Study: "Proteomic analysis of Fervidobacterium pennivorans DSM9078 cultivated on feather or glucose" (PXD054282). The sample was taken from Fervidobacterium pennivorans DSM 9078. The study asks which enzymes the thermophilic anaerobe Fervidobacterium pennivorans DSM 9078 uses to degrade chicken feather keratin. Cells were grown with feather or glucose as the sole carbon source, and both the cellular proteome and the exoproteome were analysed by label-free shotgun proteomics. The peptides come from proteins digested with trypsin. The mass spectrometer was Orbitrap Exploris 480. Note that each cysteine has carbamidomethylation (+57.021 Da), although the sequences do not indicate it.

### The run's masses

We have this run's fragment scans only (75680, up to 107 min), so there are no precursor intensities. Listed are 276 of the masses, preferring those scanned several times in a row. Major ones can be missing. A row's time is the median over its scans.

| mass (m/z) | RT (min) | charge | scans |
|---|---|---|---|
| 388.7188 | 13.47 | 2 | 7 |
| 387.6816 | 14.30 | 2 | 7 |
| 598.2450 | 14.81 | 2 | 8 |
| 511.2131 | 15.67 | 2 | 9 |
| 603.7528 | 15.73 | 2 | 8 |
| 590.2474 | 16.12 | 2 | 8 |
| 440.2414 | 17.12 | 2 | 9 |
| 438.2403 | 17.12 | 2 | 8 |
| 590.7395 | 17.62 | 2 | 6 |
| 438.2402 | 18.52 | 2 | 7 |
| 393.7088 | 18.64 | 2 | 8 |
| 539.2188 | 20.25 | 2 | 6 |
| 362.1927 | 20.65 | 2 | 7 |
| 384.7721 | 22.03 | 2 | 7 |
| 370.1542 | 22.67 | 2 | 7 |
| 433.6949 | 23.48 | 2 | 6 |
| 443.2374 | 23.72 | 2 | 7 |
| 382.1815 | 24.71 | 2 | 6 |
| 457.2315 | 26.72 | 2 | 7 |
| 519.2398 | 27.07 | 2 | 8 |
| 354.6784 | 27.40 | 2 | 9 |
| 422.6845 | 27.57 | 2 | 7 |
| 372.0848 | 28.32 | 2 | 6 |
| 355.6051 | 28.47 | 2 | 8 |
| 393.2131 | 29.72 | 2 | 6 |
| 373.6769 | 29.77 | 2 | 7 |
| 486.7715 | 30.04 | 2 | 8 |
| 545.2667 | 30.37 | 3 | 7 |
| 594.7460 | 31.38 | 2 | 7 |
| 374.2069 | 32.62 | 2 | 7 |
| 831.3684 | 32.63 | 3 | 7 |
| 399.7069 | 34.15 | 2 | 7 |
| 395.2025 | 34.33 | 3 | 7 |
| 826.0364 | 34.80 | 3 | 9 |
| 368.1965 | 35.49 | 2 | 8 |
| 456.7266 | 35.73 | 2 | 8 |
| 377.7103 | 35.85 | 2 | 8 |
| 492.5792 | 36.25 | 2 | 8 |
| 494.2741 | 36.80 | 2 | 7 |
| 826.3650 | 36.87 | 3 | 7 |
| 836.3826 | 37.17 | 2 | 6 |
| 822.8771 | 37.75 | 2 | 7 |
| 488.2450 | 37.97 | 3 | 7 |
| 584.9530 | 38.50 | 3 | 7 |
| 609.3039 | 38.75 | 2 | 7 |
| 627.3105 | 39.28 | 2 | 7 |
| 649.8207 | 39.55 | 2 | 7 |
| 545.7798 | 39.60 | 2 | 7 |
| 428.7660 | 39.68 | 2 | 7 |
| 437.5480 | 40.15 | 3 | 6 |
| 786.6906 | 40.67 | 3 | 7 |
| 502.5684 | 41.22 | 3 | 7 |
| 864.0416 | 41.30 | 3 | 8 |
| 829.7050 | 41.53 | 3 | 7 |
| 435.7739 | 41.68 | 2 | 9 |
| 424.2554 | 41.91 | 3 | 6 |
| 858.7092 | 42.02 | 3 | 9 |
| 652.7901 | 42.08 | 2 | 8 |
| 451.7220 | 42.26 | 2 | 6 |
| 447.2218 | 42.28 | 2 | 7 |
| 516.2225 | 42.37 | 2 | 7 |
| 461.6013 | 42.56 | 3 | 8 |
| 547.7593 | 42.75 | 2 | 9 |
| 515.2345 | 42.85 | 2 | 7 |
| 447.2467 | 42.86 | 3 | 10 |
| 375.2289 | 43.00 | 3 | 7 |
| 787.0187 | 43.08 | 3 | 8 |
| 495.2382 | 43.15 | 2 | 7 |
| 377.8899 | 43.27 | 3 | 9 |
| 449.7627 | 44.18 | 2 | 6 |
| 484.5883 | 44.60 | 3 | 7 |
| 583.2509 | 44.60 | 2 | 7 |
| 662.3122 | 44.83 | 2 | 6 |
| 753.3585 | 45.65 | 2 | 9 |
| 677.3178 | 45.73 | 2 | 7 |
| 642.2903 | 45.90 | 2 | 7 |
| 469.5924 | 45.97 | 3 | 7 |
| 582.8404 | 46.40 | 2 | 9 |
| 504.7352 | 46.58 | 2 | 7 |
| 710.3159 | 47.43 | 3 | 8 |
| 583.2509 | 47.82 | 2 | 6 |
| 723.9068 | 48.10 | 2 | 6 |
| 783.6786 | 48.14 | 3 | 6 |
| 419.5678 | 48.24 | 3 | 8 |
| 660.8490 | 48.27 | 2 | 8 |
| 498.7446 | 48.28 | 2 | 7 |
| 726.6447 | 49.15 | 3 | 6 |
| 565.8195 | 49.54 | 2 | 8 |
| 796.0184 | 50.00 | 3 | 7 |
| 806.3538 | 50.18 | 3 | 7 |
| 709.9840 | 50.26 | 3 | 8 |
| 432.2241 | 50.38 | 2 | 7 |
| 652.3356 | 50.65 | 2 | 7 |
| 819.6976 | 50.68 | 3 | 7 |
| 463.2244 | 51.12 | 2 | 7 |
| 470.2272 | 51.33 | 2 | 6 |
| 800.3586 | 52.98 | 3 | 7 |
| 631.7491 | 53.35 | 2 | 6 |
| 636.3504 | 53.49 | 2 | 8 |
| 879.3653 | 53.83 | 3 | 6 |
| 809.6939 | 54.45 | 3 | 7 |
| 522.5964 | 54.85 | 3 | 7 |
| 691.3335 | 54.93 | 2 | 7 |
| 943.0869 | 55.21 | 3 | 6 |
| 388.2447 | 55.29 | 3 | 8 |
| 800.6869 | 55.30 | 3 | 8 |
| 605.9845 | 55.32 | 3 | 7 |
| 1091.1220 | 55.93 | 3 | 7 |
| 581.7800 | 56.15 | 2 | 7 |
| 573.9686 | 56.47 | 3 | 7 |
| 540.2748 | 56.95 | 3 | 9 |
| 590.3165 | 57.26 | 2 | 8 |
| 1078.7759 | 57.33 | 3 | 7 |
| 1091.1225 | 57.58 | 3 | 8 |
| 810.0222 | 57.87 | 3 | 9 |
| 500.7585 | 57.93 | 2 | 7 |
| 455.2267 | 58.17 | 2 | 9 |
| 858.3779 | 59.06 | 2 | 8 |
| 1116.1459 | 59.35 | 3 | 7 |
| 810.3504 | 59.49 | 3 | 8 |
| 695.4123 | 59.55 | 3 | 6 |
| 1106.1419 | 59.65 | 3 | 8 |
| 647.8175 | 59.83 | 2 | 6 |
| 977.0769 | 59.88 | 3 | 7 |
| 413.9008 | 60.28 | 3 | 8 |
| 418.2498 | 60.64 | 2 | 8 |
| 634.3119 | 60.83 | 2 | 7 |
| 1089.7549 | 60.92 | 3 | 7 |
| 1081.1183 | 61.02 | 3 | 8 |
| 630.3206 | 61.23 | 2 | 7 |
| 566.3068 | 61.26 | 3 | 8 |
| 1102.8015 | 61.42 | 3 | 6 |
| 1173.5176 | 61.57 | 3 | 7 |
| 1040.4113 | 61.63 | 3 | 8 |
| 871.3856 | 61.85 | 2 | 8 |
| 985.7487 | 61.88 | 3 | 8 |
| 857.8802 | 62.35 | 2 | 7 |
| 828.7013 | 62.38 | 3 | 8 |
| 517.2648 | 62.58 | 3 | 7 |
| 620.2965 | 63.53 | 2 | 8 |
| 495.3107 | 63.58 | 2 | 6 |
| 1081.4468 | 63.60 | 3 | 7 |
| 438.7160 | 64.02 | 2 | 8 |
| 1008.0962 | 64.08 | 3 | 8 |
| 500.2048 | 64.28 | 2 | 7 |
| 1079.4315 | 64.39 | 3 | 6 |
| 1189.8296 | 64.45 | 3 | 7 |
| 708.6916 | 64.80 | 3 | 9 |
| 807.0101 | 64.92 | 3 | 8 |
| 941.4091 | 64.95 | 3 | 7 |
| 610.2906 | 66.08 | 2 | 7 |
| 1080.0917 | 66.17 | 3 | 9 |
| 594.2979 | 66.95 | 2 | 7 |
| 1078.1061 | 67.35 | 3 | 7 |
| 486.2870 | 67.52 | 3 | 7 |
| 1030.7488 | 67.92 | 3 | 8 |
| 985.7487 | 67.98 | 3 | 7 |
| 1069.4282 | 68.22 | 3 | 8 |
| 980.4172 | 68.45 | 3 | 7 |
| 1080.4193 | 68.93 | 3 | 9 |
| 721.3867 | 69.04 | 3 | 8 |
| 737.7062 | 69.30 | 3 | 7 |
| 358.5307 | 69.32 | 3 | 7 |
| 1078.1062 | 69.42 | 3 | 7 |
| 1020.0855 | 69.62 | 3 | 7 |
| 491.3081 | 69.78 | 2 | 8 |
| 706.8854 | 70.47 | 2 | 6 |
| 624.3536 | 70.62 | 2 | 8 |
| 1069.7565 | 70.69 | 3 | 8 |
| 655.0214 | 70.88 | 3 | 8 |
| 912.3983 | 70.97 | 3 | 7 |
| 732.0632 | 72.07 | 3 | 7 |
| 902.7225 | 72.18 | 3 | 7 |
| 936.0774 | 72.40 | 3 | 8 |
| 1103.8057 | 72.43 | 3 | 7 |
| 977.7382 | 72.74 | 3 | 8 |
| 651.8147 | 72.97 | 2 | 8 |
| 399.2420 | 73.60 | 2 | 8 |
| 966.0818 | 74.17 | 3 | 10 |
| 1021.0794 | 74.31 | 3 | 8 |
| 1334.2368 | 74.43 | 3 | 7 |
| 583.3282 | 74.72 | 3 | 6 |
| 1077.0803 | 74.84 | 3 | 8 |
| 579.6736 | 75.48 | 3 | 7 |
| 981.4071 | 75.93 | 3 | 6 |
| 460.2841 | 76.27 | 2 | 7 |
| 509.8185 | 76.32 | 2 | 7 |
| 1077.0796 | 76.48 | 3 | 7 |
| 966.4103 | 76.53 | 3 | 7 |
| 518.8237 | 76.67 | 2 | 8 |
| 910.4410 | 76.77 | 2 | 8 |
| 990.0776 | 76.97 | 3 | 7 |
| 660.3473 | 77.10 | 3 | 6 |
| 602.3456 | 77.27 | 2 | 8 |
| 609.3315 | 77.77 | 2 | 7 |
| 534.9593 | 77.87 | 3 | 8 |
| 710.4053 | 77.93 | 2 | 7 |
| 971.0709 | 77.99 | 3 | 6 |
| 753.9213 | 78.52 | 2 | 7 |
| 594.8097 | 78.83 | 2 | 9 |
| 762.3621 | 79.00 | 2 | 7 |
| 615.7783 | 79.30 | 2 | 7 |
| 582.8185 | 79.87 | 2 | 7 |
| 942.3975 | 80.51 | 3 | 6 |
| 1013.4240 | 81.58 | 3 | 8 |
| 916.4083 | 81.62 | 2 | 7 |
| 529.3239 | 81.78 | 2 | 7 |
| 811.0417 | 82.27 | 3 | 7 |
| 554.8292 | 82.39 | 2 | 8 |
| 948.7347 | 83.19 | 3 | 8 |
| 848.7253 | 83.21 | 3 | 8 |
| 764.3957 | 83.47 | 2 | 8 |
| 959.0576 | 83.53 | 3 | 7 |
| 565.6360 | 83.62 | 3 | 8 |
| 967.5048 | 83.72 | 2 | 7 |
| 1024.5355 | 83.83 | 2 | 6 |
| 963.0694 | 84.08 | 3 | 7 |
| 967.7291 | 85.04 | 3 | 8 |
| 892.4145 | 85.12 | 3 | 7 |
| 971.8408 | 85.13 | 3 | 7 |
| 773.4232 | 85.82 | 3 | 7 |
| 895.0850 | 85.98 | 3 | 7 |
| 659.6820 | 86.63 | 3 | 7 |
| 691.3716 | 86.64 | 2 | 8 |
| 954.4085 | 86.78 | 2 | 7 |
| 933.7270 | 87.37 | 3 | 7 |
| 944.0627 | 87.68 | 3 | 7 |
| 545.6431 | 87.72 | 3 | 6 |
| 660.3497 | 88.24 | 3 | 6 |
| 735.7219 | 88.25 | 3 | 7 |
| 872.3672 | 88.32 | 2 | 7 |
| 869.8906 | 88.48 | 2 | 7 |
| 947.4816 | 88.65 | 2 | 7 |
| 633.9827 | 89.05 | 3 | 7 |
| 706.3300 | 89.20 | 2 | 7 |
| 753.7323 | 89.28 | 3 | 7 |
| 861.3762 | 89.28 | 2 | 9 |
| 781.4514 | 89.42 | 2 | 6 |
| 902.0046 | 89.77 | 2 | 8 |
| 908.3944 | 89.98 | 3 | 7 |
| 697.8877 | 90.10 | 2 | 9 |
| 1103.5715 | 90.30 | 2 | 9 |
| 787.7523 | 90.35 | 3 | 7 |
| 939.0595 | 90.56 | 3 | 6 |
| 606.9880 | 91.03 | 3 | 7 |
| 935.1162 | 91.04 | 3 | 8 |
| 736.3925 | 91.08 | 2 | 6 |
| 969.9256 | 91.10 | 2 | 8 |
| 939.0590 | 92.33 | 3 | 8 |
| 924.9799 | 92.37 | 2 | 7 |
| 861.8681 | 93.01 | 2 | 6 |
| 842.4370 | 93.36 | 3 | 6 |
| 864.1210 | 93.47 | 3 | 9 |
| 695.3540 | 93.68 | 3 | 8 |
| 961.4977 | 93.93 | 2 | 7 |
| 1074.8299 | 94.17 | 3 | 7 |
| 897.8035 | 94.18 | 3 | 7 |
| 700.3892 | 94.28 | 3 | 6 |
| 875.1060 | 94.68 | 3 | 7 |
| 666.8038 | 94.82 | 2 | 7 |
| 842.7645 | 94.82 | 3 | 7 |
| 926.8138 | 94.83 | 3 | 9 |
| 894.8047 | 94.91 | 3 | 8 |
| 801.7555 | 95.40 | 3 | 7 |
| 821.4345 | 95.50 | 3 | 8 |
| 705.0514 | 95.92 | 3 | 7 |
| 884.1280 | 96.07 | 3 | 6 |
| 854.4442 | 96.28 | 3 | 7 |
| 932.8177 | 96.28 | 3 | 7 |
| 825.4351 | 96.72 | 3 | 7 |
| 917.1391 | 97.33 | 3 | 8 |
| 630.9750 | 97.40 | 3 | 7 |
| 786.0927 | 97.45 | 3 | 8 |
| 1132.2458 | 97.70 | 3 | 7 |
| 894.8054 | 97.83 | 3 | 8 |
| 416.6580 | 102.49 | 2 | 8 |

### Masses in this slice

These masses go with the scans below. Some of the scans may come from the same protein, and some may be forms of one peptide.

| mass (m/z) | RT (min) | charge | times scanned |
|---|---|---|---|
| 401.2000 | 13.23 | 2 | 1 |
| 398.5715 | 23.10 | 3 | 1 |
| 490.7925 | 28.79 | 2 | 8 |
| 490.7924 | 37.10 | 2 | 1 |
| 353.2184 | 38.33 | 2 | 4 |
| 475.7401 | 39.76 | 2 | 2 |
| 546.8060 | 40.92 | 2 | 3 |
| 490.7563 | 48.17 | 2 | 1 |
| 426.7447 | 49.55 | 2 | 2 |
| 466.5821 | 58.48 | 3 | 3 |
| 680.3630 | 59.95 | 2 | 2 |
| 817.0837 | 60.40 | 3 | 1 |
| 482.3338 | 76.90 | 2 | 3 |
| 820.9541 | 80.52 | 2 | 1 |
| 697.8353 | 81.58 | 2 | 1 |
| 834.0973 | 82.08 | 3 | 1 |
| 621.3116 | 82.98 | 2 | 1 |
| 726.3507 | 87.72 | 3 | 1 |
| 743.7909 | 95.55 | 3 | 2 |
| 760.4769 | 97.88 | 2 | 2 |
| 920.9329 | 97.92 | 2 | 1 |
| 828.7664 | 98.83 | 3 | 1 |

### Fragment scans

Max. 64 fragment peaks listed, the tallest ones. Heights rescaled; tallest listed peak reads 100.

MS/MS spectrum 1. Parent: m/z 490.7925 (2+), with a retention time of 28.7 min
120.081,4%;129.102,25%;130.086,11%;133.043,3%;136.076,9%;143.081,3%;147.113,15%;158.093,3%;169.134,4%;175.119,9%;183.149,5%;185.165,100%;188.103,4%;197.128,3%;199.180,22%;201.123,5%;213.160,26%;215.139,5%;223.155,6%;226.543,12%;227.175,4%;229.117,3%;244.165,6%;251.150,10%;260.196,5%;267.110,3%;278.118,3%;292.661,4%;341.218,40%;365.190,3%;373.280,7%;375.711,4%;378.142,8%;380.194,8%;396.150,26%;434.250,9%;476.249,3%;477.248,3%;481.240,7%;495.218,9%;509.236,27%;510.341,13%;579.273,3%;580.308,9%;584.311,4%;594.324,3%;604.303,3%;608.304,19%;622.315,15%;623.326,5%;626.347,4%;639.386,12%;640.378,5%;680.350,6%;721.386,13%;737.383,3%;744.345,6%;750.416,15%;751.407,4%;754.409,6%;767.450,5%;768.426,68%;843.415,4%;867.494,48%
Sequence: IVEEHILK
Estimated confidence: tentative
Also possible: IVEEHLLK (tentative)
The I/L forms fit the peaks equally well.
From: NADH:ubiquinone oxidoreductase, NADH-binding (51 kD) subunit (Ferpe_1118, H9UCH6)
Interpreted peaks, taking the likeliest candidate:
- 129.102: y1-H2O
- 130.086: y1-NH3
- 147.113: y1
- 185.165: a2
- 199.180: internal IL-CO
- 201.123: internal VE-CO
- 213.160: b2
- 223.155: internal HI-CO
- 227.175: internal IL
- 229.117: internal VE
- 251.150: internal HI
- 260.196: y2
- 267.110: internal EH
- 373.280: y3
- 375.711: y6-H2O++
- 378.142: internal EEH-H2O
- 380.194: internal EHI
- 396.150: internal EEH
- 434.250: y7++
- 495.218: internal VEEH
- 509.236: internal EEHI
- 510.341: y4
- 580.308: a5
- 608.304: b5
- 639.386: y5
- 721.386: b6
- 750.416: y6-H2O
- 768.426: y6
- 867.494: y7

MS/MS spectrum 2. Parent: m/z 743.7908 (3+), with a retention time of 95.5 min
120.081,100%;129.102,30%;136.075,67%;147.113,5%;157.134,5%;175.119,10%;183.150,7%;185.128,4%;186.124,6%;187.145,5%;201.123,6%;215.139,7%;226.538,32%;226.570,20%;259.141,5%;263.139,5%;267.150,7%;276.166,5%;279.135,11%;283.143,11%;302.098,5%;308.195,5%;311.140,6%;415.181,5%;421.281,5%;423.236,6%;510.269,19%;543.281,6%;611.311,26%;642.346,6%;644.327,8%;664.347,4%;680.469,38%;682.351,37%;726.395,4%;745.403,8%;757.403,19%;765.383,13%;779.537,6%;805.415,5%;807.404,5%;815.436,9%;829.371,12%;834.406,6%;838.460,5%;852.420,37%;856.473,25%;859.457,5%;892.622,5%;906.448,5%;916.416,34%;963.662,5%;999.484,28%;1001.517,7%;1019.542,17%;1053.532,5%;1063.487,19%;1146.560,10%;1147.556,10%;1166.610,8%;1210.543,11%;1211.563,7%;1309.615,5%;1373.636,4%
Sequence: GKPTVINNVETLALVPPIILK
Estimated confidence: fair
Also possible: none close
From: NADH:ubiquinone oxidoreductase, NADH-binding (51 kD) subunit (Ferpe_1118, H9UCH6), if the peptide is right
Interpreted peaks:
- 129.102: y1-H2O
- 147.113: y1
- 186.124: b2
- 187.145: y3++
- 680.469: y6
- 779.537: y7
- 892.622: y8
- 963.662: y9

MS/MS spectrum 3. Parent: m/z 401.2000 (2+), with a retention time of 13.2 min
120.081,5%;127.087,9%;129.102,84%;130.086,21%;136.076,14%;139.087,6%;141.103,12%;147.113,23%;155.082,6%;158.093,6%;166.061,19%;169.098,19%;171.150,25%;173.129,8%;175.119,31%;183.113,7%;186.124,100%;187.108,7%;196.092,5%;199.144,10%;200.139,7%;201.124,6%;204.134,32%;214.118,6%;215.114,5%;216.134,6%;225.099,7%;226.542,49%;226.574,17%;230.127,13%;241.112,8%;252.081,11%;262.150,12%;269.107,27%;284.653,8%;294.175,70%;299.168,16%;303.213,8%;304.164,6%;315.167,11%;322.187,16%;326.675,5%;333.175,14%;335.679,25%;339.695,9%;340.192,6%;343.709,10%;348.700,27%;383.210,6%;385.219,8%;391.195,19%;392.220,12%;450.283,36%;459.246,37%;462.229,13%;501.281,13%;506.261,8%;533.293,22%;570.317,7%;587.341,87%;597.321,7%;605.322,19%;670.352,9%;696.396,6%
Sequence: MHSIEGK
Estimated confidence: firm
Also possible: none close
From: NADH:ubiquinone oxidoreductase, NADH-binding (51 kD) subunit (Ferpe_1118, H9UCH6)
Interpreted peaks:
- 129.102: y1-H2O
- 130.086: y1-NH3
- 147.113: y1
- 186.124: y2-H2O
- 187.108: y2-NH3
- 204.134: y2
- 241.112: a2
- 269.107: b2
- 315.167: y3-H2O
- 326.675: y6-H2O++
- 333.175: y3
- 335.679: y6++
- 533.293: y5
- 670.352: y6

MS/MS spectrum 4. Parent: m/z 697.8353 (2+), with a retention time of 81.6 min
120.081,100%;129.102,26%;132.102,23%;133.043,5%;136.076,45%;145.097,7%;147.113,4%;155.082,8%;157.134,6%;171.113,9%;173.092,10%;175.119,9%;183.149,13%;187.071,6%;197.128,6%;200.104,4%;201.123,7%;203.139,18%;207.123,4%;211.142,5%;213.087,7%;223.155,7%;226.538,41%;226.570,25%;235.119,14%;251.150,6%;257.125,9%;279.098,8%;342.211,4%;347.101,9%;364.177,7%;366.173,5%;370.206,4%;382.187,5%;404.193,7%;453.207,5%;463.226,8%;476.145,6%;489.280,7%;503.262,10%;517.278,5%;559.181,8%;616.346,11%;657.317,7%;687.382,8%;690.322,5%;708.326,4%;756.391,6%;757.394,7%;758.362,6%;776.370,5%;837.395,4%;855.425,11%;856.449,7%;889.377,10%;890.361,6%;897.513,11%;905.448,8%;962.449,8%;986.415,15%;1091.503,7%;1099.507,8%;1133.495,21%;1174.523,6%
Sequence: IGAGAFVCGEETAL
Estimated confidence: firm
Also possible: none close
From: NADH:ubiquinone oxidoreductase, NADH-binding (51 kD) subunit (Ferpe_1118, H9UCH6)
Interpreted peaks:
- 120.081: F immonium
- 132.102: y1
- 133.043: C(cam) immonium
- 171.113: b2
- 200.104: internal AGA
- 203.139: y2
- 257.125: internal GAGA
- 342.211: a5
- 347.101: internal CGE
- 370.206: b5
- 476.145: internal CGEE
- 489.280: a6
- 517.278: b6
- 616.346: b7
- 758.362: b8-H2O
- 776.370: b8
- 962.449: b10
- 1174.523: b12-H2O

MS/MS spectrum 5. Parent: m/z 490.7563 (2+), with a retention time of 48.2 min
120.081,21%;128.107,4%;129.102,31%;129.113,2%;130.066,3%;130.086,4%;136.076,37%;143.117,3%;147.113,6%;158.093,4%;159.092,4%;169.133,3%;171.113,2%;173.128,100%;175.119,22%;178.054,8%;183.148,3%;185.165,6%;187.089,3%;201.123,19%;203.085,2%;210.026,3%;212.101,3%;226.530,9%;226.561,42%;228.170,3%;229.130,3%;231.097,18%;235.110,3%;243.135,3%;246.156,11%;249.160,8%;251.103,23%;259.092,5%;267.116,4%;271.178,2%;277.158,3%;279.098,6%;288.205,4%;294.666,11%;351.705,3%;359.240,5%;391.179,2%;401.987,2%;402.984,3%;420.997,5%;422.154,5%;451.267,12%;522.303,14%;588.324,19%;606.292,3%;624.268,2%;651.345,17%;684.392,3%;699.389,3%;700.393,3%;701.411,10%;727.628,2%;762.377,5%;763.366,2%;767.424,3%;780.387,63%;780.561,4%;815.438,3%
Sequence: SIEEYIAR
Estimated confidence: firm
Also possible: none close
From: NADH:ubiquinone oxidoreductase, NADH-binding (51 kD) subunit (Ferpe_1118, H9UCH6)
Interpreted peaks:
- 129.113: R immonium
- 136.076: Y immonium
- 158.093: y1-NH3
- 173.128: a2
- 175.119: y1
- 201.123: b2
- 229.130: y2-NH3
- 231.097: internal EE-CO
- 243.135: internal IE
- 246.156: y2
- 259.092: internal EE
- 359.240: y3
- 422.154: internal EEY
- 522.303: y4
- 651.345: y5
- 762.377: y6-H2O
- 763.366: y6-NH3
- 780.387: y6

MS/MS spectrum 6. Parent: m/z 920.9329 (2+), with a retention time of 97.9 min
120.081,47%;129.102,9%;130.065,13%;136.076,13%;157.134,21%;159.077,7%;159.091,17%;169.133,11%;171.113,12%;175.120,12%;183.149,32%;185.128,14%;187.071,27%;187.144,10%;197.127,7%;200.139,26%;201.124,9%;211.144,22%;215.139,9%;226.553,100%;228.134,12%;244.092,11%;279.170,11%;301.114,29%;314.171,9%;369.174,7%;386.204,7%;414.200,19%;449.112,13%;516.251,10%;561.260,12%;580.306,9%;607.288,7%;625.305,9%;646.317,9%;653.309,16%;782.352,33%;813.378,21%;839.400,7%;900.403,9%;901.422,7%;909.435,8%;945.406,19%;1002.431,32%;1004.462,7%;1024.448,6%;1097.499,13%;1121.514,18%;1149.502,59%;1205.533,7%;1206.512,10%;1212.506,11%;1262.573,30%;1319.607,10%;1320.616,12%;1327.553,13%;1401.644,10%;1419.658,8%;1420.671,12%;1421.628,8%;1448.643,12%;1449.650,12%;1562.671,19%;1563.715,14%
Sequence: AIEMAHEYGFLGENIF
Estimated confidence: firm
Also possible: none close
From: NADH:ubiquinone oxidoreductase, NADH-binding (51 kD) subunit (Ferpe_1118, H9UCH6)
Interpreted peaks:
- 120.081: F immonium
- 136.076: Y immonium
- 157.134: a2
- 185.128: b2
- 279.170: y2
- 301.114: internal GEN
- 314.171: b3
- 414.200: internal LGEN
- 516.251: b5
- 561.260: y5-H2O
- 653.309: b6
- 782.352: b7
- 945.406: b8
- 1002.431: b9
- 1149.502: b10
- 1262.573: b11
- 1319.607: b12
- 1320.616: b12 isotope
- 1448.643: b13
- 1449.650: b13 isotope
- 1562.671: b14

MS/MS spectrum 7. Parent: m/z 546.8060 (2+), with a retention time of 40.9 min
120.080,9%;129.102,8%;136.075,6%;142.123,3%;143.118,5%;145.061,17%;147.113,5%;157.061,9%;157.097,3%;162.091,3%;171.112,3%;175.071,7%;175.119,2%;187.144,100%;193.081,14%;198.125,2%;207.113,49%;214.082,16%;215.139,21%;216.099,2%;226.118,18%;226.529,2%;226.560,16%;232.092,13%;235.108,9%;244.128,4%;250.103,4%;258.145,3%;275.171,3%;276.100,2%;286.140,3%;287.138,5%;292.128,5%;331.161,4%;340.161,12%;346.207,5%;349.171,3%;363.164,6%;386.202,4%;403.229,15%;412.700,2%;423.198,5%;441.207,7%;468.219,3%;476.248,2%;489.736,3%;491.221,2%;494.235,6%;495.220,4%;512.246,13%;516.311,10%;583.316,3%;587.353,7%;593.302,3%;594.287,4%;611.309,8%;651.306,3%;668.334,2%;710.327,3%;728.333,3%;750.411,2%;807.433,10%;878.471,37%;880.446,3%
Sequence: TIAGYAIGAQK
Estimated confidence: firm
Also possible: none close
From: NADH:ubiquinone oxidoreductase, NADH-binding (51 kD) subunit (Ferpe_1118, H9UCH6)
Interpreted peaks:
- 129.102: y1-H2O
- 136.075: Y immonium
- 143.118: internal IG-CO
- 147.113: y1
- 171.112: internal IG
- 187.144: a2
- 207.113: internal YA-CO
- 215.139: b2
- 235.108: internal YA
- 258.145: y2-NH3
- 275.171: y2
- 292.128: internal AGY
- 346.207: y3
- 363.164: internal AGYA
- 386.202: y4-NH3
- 403.229: y4
- 516.311: y5
- 587.353: y6
- 750.411: y7
- 807.433: y8
- 878.471: y9

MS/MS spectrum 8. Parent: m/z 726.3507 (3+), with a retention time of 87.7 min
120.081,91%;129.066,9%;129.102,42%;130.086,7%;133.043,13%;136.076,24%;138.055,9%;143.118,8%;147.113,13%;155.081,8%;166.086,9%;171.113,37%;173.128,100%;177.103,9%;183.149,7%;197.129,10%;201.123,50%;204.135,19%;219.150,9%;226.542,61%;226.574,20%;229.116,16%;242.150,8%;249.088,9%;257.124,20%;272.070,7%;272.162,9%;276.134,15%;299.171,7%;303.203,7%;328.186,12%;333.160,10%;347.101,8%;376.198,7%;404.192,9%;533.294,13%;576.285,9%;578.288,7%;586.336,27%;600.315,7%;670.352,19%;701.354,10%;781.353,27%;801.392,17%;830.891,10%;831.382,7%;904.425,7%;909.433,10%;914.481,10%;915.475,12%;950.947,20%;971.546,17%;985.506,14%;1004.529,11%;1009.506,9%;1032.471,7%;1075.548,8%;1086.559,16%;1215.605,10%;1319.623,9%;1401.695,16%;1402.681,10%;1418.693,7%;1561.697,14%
Relative to scan 4, the neutral mass is about 782.37 Da heavier. Recurring here: that scan's b2. Shifted by that mass: scan 4's y1 to 914.481 (y8 here), y2 to 985.506 (y9 here).
Sequence: IGAGAFVCGEETALMHSIEGK
Estimated confidence: firm
Also possible: none close
From: NADH:ubiquinone oxidoreductase, NADH-binding (51 kD) subunit (Ferpe_1118, H9UCH6)
Interpreted peaks:
- 120.081: F immonium
- 129.102: y1-H2O
- 130.086: y1-NH3
- 133.043: C(cam) immonium
- 143.118: a2
- 147.113: y1
- 171.113: b2
- 204.135: y2
- 242.150: b3
- 257.124: internal GAGA
- 276.134: internal GAF
- 299.171: b4
- 347.101: internal CGE
- 533.294: y5
- 670.352: y6
- 781.353: y14++
- 801.392: y7
- 830.891: y15++
- 904.425: y16++
- 914.481: y8
- 985.506: y9
- 1032.471: y20++
- 1086.559: y10
- 1215.605: y11
- 1561.697: y14

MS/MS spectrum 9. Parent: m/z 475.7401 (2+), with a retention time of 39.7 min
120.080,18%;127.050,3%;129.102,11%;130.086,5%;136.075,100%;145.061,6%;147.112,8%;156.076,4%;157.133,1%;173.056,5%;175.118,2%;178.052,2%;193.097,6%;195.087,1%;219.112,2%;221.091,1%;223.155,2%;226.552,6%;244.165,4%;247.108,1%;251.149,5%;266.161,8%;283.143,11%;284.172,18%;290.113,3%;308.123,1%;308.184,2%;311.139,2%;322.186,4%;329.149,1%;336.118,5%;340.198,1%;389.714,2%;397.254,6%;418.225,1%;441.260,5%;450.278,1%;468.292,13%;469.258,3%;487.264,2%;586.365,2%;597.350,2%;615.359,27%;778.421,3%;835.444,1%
Sequence: DGYFALHK
Estimated confidence: firm
Also possible: none close
From: NADH:ubiquinone oxidoreductase, NADH-binding (51 kD) subunit (Ferpe_1118, H9UCH6)
Interpreted peaks:
- 120.080: F immonium
- 129.102: y1-H2O
- 130.086: y1-NH3
- 136.075: Y immonium
- 145.061: a2
- 147.112: y1
- 173.056: b2
- 193.097: internal GY-CO
- 219.112: internal FA
- 221.091: internal GY
- 223.155: internal LH-CO
- 251.149: internal LH
- 266.161: y2-H2O
- 283.143: internal YF-CO
- 284.172: y2
- 308.123: a3
- 308.184: y5++
- 311.139: internal YF
- 322.186: internal ALH
- 336.118: b3
- 389.714: y6++
- 397.254: y3
- 418.225: y7++
- 450.278: y4-H2O
- 468.292: y4
- 615.359: y5
- 778.421: y6
- 835.444: y7

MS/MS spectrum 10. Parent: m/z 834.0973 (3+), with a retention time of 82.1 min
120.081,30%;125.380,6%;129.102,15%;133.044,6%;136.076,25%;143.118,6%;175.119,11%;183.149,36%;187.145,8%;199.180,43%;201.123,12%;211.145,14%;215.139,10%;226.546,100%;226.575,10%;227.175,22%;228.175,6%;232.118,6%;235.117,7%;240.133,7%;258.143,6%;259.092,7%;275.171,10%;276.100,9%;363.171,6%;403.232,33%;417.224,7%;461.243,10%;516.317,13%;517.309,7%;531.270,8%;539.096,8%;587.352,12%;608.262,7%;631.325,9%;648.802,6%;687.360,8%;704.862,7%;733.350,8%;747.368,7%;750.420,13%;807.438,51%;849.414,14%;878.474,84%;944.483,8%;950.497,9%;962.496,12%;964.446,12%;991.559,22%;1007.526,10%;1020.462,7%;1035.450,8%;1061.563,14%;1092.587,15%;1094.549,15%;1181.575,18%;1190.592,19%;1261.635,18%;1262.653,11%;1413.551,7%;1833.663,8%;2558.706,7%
Against scan 7, this peptide measures about 1407.67 Da heavier. Recurring here: that scan's y2, y4, y5, y6, y7, y8 and y9.
Sequence: ILEGDPHSIVEAM[Oxidation]TIAGYAIGAQK
Estimated confidence: firm
Also possible: none close
From: NADH:ubiquinone oxidoreductase, NADH-binding (51 kD) subunit (Ferpe_1118, H9UCH6)
Interpreted peaks:
- 129.102: y1-H2O
- 136.076: Y immonium
- 187.145: internal TI-CO
- 199.180: a2
- 201.123: internal SI
- 215.139: internal TI
- 227.175: b2
- 235.117: internal PH
- 258.143: y2-NH3
- 275.171: y2
- 403.232: y4
- 516.317: y5
- 587.352: y6
- 631.325: b12++
- 750.420: y7
- 807.438: y8
- 849.414: b8
- 878.474: y9
- 944.483: b9-H2O
- 962.496: b9
- 991.559: y10
- 1061.563: b10
- 1092.587: y11
- 1190.592: b11
- 1261.635: b12

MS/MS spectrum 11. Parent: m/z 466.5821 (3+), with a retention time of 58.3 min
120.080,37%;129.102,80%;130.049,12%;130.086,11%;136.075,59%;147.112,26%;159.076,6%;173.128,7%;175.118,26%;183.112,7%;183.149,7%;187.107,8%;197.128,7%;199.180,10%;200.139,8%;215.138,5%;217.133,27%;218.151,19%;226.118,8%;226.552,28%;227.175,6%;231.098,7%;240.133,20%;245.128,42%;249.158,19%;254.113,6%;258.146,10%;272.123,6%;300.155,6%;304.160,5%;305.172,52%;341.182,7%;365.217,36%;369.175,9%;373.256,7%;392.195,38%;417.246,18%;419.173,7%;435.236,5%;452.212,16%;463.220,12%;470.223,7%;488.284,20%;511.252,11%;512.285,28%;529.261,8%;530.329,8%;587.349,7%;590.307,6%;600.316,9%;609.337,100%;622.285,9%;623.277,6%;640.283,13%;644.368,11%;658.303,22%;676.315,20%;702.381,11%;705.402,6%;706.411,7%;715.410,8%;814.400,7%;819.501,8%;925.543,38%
Sequence: EKTSTEIPFFAK
Estimated confidence: firm
Also possible: none close
From: NADH:ubiquinone oxidoreductase, NADH-binding (51 kD) subunit (Ferpe_1118, H9UCH6)
Interpreted peaks:
- 120.080: F immonium
- 129.102: y1-H2O
- 130.086: y1-NH3
- 147.112: y1
- 183.112: y3++
- 200.139: y2-H2O
- 218.151: y2
- 240.133: b2-H2O
- 258.146: b2
- 305.172: y5++
- 341.182: b3-H2O
- 365.217: y3
- 392.195: internal PFF
- 419.173: internal TSTE
- 512.285: y4
- 529.261: b5-H2O
- 609.337: y5
- 658.303: b6-H2O
- 676.315: b6
- 705.402: y6-NH3

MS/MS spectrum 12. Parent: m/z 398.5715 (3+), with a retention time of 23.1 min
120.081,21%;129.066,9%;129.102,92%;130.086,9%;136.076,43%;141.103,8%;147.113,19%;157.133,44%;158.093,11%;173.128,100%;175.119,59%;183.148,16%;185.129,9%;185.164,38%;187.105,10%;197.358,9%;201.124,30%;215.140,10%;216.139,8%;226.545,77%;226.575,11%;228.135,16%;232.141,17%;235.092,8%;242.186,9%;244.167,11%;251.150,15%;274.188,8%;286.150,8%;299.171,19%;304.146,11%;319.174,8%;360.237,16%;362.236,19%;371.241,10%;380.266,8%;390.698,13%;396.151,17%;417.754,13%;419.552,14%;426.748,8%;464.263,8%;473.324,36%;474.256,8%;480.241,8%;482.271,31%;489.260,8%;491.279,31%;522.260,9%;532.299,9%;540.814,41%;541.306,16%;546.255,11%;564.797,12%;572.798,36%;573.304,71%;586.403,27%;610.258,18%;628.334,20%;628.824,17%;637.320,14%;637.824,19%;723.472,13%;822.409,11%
Sequence: IVEEHILKGR
Estimated confidence: tentative
Also possible: IVEEHLLKGR (tentative)
The I/L forms fit the peaks equally well.
From: NADH:ubiquinone oxidoreductase, NADH-binding (51 kD) subunit (Ferpe_1118, H9UCH6)
Interpreted peaks, taking the likeliest candidate:
- 158.093: y1-NH3
- 175.119: y1
- 185.164: a2
- 232.141: y2
- 360.237: y3
- 362.236: y6++
- 396.151: internal EEH
- 417.754: y7-H2O++
- 473.324: y4
- 482.271: y8-H2O++
- 491.279: y8++
- 532.299: y9-NH3++
- 540.814: y9++
- 586.403: y5
- 723.472: y6

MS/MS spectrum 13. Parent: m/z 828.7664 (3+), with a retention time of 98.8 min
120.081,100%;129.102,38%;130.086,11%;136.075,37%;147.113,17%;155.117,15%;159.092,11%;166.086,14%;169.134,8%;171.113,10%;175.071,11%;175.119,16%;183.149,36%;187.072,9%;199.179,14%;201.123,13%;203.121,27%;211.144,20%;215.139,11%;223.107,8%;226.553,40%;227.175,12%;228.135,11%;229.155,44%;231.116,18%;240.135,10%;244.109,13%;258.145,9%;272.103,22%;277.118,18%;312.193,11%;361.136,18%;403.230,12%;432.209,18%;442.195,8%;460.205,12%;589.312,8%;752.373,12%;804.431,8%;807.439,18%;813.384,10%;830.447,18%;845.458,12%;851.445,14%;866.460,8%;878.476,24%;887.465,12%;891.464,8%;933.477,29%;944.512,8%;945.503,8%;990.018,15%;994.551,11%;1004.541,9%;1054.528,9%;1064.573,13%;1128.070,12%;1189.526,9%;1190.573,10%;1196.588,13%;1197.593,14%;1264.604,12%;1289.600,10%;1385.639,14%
Against scan 10, this peptide measures about 15.99 Da lighter. Shared peaks include scan 10's b2, y4, y8 and y9.
Sequence: ILEGDPHSIVEAMTIAGYAIGAQK
Estimated confidence: tentative
Also possible: none close
From: NADH:ubiquinone oxidoreductase, NADH-binding (51 kD) subunit (Ferpe_1118, H9UCH6), if the peptide is right
Interpreted peaks:
- 129.102: y1-H2O
- 130.086: y1-NH3
- 136.075: Y immonium
- 147.113: y1
- 199.179: a2
- 227.175: b2
- 258.145: y2-NH3
- 403.230: y4
- 807.439: y8
- 878.476: y9

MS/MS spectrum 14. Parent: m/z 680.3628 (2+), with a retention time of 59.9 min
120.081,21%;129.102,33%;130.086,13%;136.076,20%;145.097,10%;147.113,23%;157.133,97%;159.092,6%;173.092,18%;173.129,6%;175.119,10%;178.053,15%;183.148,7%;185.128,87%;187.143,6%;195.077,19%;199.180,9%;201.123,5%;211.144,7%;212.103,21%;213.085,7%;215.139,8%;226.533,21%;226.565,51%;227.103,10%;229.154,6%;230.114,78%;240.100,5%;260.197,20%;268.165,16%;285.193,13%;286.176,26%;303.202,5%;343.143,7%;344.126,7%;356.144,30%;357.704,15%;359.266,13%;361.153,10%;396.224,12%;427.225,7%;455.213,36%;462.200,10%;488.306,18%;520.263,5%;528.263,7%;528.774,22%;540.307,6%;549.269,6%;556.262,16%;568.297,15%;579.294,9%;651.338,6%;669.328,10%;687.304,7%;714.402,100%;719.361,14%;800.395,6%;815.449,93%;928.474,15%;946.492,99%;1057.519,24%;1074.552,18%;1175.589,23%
Sequence: ALTQMTPEEVIK
Estimated confidence: firm
Also possible: none close
From: NADH:ubiquinone oxidoreductase, NADH-binding (51 kD) subunit (Ferpe_1118, H9UCH6)
Interpreted peaks:
- 129.102: y1-H2O
- 130.086: y1-NH3
- 147.113: y1
- 157.133: a2
- 185.128: b2
- 187.143: internal LT-CO
- 212.103: internal TQ-H2O
- 215.139: internal LT
- 227.103: internal PE
- 230.114: internal TQ
- 260.197: y2
- 268.165: b3-H2O
- 286.176: b3
- 343.143: internal TQM-H2O
- 356.144: internal PEE
- 357.704: y6++
- 359.266: y3
- 361.153: internal TQM
- 396.224: b4-H2O
- 455.213: internal PEEV
- 462.200: internal TQMT
- 488.306: y4
- 528.774: y9-H2O++
- 568.297: internal PEEVI
- 579.294: y10-H2O++
- 714.402: y6
- 815.449: y7
- 928.474: y8-H2O
- 946.492: y8
- 1057.519: y9-NH3
- 1074.552: y9
- 1175.589: y10

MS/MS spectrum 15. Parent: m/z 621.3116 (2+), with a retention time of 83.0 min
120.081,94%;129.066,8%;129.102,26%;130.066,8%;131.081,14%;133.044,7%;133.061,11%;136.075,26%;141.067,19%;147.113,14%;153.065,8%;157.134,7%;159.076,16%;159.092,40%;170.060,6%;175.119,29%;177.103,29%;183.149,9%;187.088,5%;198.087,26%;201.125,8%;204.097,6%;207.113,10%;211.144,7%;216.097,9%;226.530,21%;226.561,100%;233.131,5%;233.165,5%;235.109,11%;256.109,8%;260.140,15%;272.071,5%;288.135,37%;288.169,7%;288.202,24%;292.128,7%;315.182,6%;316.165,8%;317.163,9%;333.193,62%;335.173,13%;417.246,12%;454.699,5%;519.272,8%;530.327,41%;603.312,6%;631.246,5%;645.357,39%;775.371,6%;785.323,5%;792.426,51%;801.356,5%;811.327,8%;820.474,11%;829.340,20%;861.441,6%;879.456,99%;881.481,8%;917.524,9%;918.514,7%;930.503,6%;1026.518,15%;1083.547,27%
Sequence: GTGFSFDIEIR
Estimated confidence: firm
Also possible: none close
From: NADH:ubiquinone oxidoreductase, NADH-binding (51 kD) subunit (Ferpe_1118, H9UCH6)
Interpreted peaks:
- 120.081: F immonium
- 131.081: a2
- 141.067: b2-H2O
- 159.076: b2
- 175.119: y1
- 198.087: b3-H2O
- 207.113: internal FS-CO
- 216.097: b3
- 235.109: internal FS
- 288.202: y2
- 292.128: internal GFS
- 417.246: y3
- 530.327: y4
- 645.357: y5
- 792.426: y6
- 861.441: y7-H2O
- 879.456: y7
- 1026.518: y8
- 1083.547: y9

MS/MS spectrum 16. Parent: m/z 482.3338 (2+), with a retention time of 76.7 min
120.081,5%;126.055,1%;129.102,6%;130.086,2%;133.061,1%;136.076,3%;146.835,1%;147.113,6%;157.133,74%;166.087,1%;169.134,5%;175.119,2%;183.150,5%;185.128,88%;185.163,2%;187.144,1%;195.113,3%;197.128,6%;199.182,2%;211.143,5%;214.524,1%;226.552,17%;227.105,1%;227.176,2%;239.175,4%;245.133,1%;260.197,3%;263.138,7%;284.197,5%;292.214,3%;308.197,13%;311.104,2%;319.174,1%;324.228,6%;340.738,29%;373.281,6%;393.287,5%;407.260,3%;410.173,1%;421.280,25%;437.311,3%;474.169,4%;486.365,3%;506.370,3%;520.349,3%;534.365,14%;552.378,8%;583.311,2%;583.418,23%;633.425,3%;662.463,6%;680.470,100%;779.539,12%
Sequence: ALVPPIILK
Estimated confidence: firm
Also possible: none close
From: NADH:ubiquinone oxidoreductase, NADH-binding (51 kD) subunit (Ferpe_1118, H9UCH6)
Interpreted peaks:
- 129.102: y1-H2O
- 130.086: y1-NH3
- 147.113: y1
- 157.133: a2
- 169.134: internal VP-CO
- 183.150: internal PI-CO
- 185.128: b2
- 195.113: internal PP
- 197.128: internal VP
- 199.182: internal II-CO
- 211.143: internal PI
- 227.176: internal II
- 260.197: y2
- 284.197: b3
- 292.214: y5++
- 308.197: internal PPI
- 324.228: internal PII
- 340.738: y6++
- 373.281: y3
- 421.280: internal PPII
- 437.311: internal PIIL
- 486.365: y4
- 534.365: internal PPIIL
- 583.418: y5
- 680.470: y6
- 779.539: y7

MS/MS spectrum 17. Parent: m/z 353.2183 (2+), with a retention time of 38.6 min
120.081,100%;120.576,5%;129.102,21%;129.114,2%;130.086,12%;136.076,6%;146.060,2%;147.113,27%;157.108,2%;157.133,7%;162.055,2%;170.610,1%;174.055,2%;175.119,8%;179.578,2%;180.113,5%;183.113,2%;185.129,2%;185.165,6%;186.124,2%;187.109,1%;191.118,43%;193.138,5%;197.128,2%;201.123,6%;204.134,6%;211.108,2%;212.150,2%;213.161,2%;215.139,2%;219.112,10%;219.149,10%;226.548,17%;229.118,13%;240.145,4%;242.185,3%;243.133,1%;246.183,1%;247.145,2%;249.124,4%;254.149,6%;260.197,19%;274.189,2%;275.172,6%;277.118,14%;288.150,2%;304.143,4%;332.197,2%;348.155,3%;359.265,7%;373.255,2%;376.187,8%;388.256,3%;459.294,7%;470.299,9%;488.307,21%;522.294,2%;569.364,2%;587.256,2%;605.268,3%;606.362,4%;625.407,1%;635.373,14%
Sequence: VFALAGK
Estimated confidence: firm
Also possible: none close
From: NADH:ubiquinone oxidoreductase, NADH-binding (51 kD) subunit (Ferpe_1118, H9UCH6)
Interpreted peaks:
- 120.081: F immonium
- 129.102: y1-H2O
- 130.086: y1-NH3
- 147.113: y1
- 186.124: y2-H2O
- 187.109: y2-NH3
- 204.134: y2
- 219.149: a2
- 247.145: b2
- 275.172: y3
- 332.197: internal FAL
- 388.256: y4
- 459.294: y5
- 606.362: y6

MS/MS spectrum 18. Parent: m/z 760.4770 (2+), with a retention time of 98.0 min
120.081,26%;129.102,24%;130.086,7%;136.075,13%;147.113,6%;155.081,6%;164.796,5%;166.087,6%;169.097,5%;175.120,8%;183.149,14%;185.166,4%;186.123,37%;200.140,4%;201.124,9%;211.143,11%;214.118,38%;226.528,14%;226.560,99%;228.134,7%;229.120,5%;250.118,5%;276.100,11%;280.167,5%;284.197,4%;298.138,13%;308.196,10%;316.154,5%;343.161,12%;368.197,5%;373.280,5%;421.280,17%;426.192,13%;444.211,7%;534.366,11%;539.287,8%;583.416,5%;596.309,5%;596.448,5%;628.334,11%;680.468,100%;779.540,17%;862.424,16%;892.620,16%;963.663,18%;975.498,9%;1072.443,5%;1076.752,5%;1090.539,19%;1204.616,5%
Relative to scan 16, the neutral mass is about 556.29 Da heavier. Recurring here: scan 16's y1, y3, y5, y6 and y7.
Sequence: NVETLALVPPIILK
Estimated confidence: firm
Also possible: none close
From: NADH:ubiquinone oxidoreductase, NADH-binding (51 kD) subunit (Ferpe_1118, H9UCH6)
Interpreted peaks:
- 129.102: y1-H2O
- 130.086: y1-NH3
- 147.113: y1
- 183.149: internal PI-CO
- 186.123: a2
- 201.124: internal VE-CO
- 211.143: internal PI
- 214.118: b2
- 229.120: internal VE
- 284.197: internal ALV
- 308.196: internal PPI
- 343.161: b3
- 373.280: y3
- 421.280: internal PPII
- 426.192: b4-H2O
- 444.211: b4
- 534.366: internal PPIIL
- 539.287: b5-H2O
- 583.416: y5
- 628.334: b6
- 680.468: y6
- 779.540: y7
- 892.620: y8
- 963.663: y9
- 1076.752: y10

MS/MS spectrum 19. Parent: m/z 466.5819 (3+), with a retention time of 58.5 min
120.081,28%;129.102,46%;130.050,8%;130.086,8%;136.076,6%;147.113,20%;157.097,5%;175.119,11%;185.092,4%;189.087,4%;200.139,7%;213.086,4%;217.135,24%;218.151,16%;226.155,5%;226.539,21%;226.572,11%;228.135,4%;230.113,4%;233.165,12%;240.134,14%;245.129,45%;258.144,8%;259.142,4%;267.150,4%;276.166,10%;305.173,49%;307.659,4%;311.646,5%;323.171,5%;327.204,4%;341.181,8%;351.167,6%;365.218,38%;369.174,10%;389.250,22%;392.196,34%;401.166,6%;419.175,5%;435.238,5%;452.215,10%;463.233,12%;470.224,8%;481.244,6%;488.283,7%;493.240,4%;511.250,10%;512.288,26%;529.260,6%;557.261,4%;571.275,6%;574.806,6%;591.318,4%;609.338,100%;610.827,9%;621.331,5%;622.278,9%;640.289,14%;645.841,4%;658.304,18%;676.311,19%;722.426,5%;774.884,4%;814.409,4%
The same precursor as scan 11 and at about the same time. The peaks in common include scan 11's b2, b6, y1, y2, y3, y4, y5 and y5++.
Sequence: EKTSTEIPFFAK
Estimated confidence: firm
Also possible: none close
From: NADH:ubiquinone oxidoreductase, NADH-binding (51 kD) subunit (Ferpe_1118, H9UCH6)
Interpreted peaks:
- 120.081: F immonium
- 129.102: y1-H2O
- 130.086: y1-NH3
- 147.113: y1
- 189.087: internal TS
- 200.139: y2-H2O
- 217.135: internal PF-CO
- 218.151: y2
- 240.134: b2-H2O
- 245.129: internal PF
- 258.144: b2
- 305.173: y5++
- 341.181: b3-H2O
- 365.218: y3
- 392.196: internal PFF
- 419.175: internal TSTE
- 463.233: internal PFFA
- 512.288: y4
- 529.260: b5-H2O
- 609.338: y5
- 658.304: b6-H2O
- 676.311: b6
- 722.426: y6

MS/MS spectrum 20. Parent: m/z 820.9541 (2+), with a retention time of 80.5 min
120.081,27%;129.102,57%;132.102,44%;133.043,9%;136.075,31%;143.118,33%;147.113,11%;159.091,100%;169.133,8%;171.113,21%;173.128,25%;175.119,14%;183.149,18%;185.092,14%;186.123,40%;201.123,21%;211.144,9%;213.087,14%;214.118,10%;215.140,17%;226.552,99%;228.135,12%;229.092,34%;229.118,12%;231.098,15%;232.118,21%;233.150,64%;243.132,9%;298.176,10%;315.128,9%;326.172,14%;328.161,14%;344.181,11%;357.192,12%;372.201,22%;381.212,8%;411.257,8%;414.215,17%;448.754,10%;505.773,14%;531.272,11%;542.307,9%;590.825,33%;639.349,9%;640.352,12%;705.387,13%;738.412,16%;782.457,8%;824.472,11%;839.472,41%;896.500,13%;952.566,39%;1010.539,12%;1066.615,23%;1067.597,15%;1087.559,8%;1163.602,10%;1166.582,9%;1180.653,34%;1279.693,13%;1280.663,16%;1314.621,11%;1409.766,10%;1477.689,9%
Sequence: GLWGKPTVINNVETL
Estimated confidence: firm
Also possible: none close
From: NADH:ubiquinone oxidoreductase, NADH-binding (51 kD) subunit (Ferpe_1118, H9UCH6)
Interpreted peaks:
- 132.102: y1
- 143.118: a2
- 159.091: W immonium
- 171.113: b2
- 173.128: internal TV-CO
- 186.123: internal GK
- 201.123: internal TV
- 213.087: internal ET-H2O
- 214.118: internal NV
- 215.140: y2-H2O
- 228.135: internal IN
- 229.092: internal NN
- 229.118: internal VE
- 231.098: internal ET
- 233.150: y2
- 298.176: internal PTV
- 328.161: internal NNV
- 344.181: y3-H2O
- 357.192: b3
- 372.201: internal WGK
- 411.257: internal PTVI
- 414.215: b4
- 542.307: b5
- 590.825: b11++
- 639.349: b6
- 640.352: b12++
- 839.472: b8
- 952.566: b9
- 1066.615: b10
- 1163.602: b11-NH3
- 1180.653: b11
- 1279.693: b12

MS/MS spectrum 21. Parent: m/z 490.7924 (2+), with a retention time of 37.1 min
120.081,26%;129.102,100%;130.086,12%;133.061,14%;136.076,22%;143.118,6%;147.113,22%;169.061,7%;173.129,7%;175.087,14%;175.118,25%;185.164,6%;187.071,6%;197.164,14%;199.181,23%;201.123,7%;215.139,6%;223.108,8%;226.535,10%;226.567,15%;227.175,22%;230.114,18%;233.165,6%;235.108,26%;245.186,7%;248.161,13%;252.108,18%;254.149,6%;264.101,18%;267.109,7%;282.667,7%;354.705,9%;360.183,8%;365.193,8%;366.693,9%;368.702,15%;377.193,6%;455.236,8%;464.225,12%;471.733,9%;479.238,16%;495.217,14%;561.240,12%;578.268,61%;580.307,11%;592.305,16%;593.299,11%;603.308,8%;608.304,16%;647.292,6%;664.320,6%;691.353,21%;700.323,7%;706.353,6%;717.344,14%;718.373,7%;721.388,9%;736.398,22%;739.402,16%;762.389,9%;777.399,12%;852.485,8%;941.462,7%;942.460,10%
Sequence: KIVEEHLL
Estimated confidence: speculative
Also possible: KIVEEHIL (speculative)
The I/L forms fit the peaks equally well.
From: NADH:ubiquinone oxidoreductase, NADH-binding (51 kD) subunit (Ferpe_1118, H9UCH6), if the peptide is right
Interpreted peaks, taking the likeliest candidate:
- 227.175: y2-H2O
- 245.186: y2
- 368.702: b6++
- 721.388: y6-H2O
- 736.398: b6
- 739.402: y6
- 852.485: y7

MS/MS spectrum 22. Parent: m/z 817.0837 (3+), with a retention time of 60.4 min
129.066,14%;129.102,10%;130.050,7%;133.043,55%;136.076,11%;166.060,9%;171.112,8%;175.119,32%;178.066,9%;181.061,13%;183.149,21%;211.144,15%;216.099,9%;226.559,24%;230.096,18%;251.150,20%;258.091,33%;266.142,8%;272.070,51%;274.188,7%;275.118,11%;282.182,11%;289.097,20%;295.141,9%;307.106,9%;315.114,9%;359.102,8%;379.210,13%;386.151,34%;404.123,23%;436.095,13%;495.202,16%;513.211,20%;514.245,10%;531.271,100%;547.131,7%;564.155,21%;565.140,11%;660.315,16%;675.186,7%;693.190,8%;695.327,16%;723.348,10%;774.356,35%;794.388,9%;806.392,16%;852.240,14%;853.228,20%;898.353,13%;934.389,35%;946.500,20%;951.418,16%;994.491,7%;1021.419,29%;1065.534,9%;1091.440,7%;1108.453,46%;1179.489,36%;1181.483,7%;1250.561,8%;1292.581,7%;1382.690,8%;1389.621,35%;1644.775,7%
Sequence: ALKTNTILICAGGGCISAGEESVK
Estimated confidence: tentative
Also possible: none close
From: NADH:ubiquinone oxidoreductase, NADH-binding (51 kD) subunit (Ferpe_1118, H9UCH6), if the peptide is right
Interpreted peaks:
- 129.102: y1-H2O
- 133.043: C(cam) immonium
- 806.392: y8
- 994.491: b20++
- 1250.561: y13

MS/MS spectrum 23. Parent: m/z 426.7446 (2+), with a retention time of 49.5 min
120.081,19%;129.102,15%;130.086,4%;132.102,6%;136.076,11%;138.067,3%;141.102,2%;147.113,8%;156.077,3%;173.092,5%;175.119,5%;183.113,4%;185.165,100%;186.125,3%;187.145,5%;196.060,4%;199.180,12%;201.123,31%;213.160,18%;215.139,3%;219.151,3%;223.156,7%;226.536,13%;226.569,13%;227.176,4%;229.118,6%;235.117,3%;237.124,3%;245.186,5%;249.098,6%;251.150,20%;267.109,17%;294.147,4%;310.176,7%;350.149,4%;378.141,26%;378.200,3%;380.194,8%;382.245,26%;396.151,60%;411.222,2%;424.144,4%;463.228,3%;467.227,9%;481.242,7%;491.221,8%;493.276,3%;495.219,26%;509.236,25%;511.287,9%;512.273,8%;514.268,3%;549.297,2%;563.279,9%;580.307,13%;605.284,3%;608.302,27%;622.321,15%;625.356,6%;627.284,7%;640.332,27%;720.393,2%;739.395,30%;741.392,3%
Sequence: IVEEHIL
Estimated confidence: tentative
Also possible: IVEEHLL (tentative)
The I/L forms fit the peaks equally well.
From: NADH:ubiquinone oxidoreductase, NADH-binding (51 kD) subunit (Ferpe_1118, H9UCH6)
Interpreted peaks, taking the likeliest candidate:
- 132.102: y1
- 185.165: a2
- 213.160: b2
- 227.176: y2-H2O
- 245.186: y2
- 378.141: internal EEH-H2O
- 380.194: internal EHI
- 382.245: y3
- 396.151: internal EEH
- 493.276: y4-H2O
- 495.219: internal VEEH
- 509.236: internal EEHI
- 511.287: y4
- 580.307: a5
- 608.302: b5
- 622.321: y5-H2O
- 640.332: y5
- 739.395: y6

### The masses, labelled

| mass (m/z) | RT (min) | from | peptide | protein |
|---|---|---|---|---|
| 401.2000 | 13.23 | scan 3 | MHSIEGK | NADH:ubiquinone oxidoreductase, NADH-binding (51 kD) subunit (H9UCH6) |
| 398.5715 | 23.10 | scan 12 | IVEEHILKGR (I or L uncertain) | NADH:ubiquinone oxidoreductase, NADH-binding (51 kD) subunit (H9UCH6) |
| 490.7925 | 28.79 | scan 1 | IVEEHILK (I or L uncertain) | NADH:ubiquinone oxidoreductase, NADH-binding (51 kD) subunit (H9UCH6) |
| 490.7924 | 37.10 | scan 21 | KIVEEHLL (only a guess) | NADH:ubiquinone oxidoreductase, NADH-binding (51 kD) subunit (H9UCH6), if the peptide is right |
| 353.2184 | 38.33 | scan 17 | VFALAGK | NADH:ubiquinone oxidoreductase, NADH-binding (51 kD) subunit (H9UCH6) |
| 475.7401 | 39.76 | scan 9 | DGYFALHK | NADH:ubiquinone oxidoreductase, NADH-binding (51 kD) subunit (H9UCH6) |
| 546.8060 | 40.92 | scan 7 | TIAGYAIGAQK | NADH:ubiquinone oxidoreductase, NADH-binding (51 kD) subunit (H9UCH6) |
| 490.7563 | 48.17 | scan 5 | SIEEYIAR | NADH:ubiquinone oxidoreductase, NADH-binding (51 kD) subunit (H9UCH6) |
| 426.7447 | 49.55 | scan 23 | IVEEHIL (I or L uncertain) | NADH:ubiquinone oxidoreductase, NADH-binding (51 kD) subunit (H9UCH6) |
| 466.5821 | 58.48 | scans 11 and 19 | EKTSTEIPFFAK | NADH:ubiquinone oxidoreductase, NADH-binding (51 kD) subunit (H9UCH6) |
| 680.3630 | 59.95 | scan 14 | ALTQMTPEEVIK | NADH:ubiquinone oxidoreductase, NADH-binding (51 kD) subunit (H9UCH6) |
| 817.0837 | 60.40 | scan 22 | ALKTNTILICAGGGCISAGEESVK (uncertain) | NADH:ubiquinone oxidoreductase, NADH-binding (51 kD) subunit (H9UCH6), if the peptide is right |
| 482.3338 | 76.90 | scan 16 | ALVPPIILK | NADH:ubiquinone oxidoreductase, NADH-binding (51 kD) subunit (H9UCH6) |
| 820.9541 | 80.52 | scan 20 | GLWGKPTVINNVETL | NADH:ubiquinone oxidoreductase, NADH-binding (51 kD) subunit (H9UCH6) |
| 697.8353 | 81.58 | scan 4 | IGAGAFVCGEETAL | NADH:ubiquinone oxidoreductase, NADH-binding (51 kD) subunit (H9UCH6) |
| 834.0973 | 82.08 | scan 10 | ILEGDPHSIVEAM[Oxidation]TIAGYAIGAQK | NADH:ubiquinone oxidoreductase, NADH-binding (51 kD) subunit (H9UCH6) |
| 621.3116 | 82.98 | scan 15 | GTGFSFDIEIR | NADH:ubiquinone oxidoreductase, NADH-binding (51 kD) subunit (H9UCH6) |
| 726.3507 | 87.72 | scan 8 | IGAGAFVCGEETALMHSIEGK | NADH:ubiquinone oxidoreductase, NADH-binding (51 kD) subunit (H9UCH6) |
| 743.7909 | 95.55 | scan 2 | GKPTVINNVETLALVPPIILK (uncertain) | NADH:ubiquinone oxidoreductase, NADH-binding (51 kD) subunit (H9UCH6), if the peptide is right |
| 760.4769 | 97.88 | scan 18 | NVETLALVPPIILK | NADH:ubiquinone oxidoreductase, NADH-binding (51 kD) subunit (H9UCH6) |
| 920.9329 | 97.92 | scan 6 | AIEMAHEYGFLGENIF | NADH:ubiquinone oxidoreductase, NADH-binding (51 kD) subunit (H9UCH6) |
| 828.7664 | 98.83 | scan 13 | ILEGDPHSIVEAMTIAGYAIGAQK (uncertain) | NADH:ubiquinone oxidoreductase, NADH-binding (51 kD) subunit (H9UCH6), if the peptide is right |

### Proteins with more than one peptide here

- Scans 1, 3, 4, 5, 6, 7, 8, 9, 10, 11, 12, 14, 15, 16, 17, 18, 19, 20 and 23: 18 peptides of NADH:ubiquinone oxidoreductase, NADH-binding (51 kD) subunit (Ferpe_1118, H9UCH6). These scans cover residues 78-87, 105-116, 132-159, 210-233, 252-299, 314-337 and 355-361 of its 609 residues. Scans 2, 13, 21 and 22 may belong here too.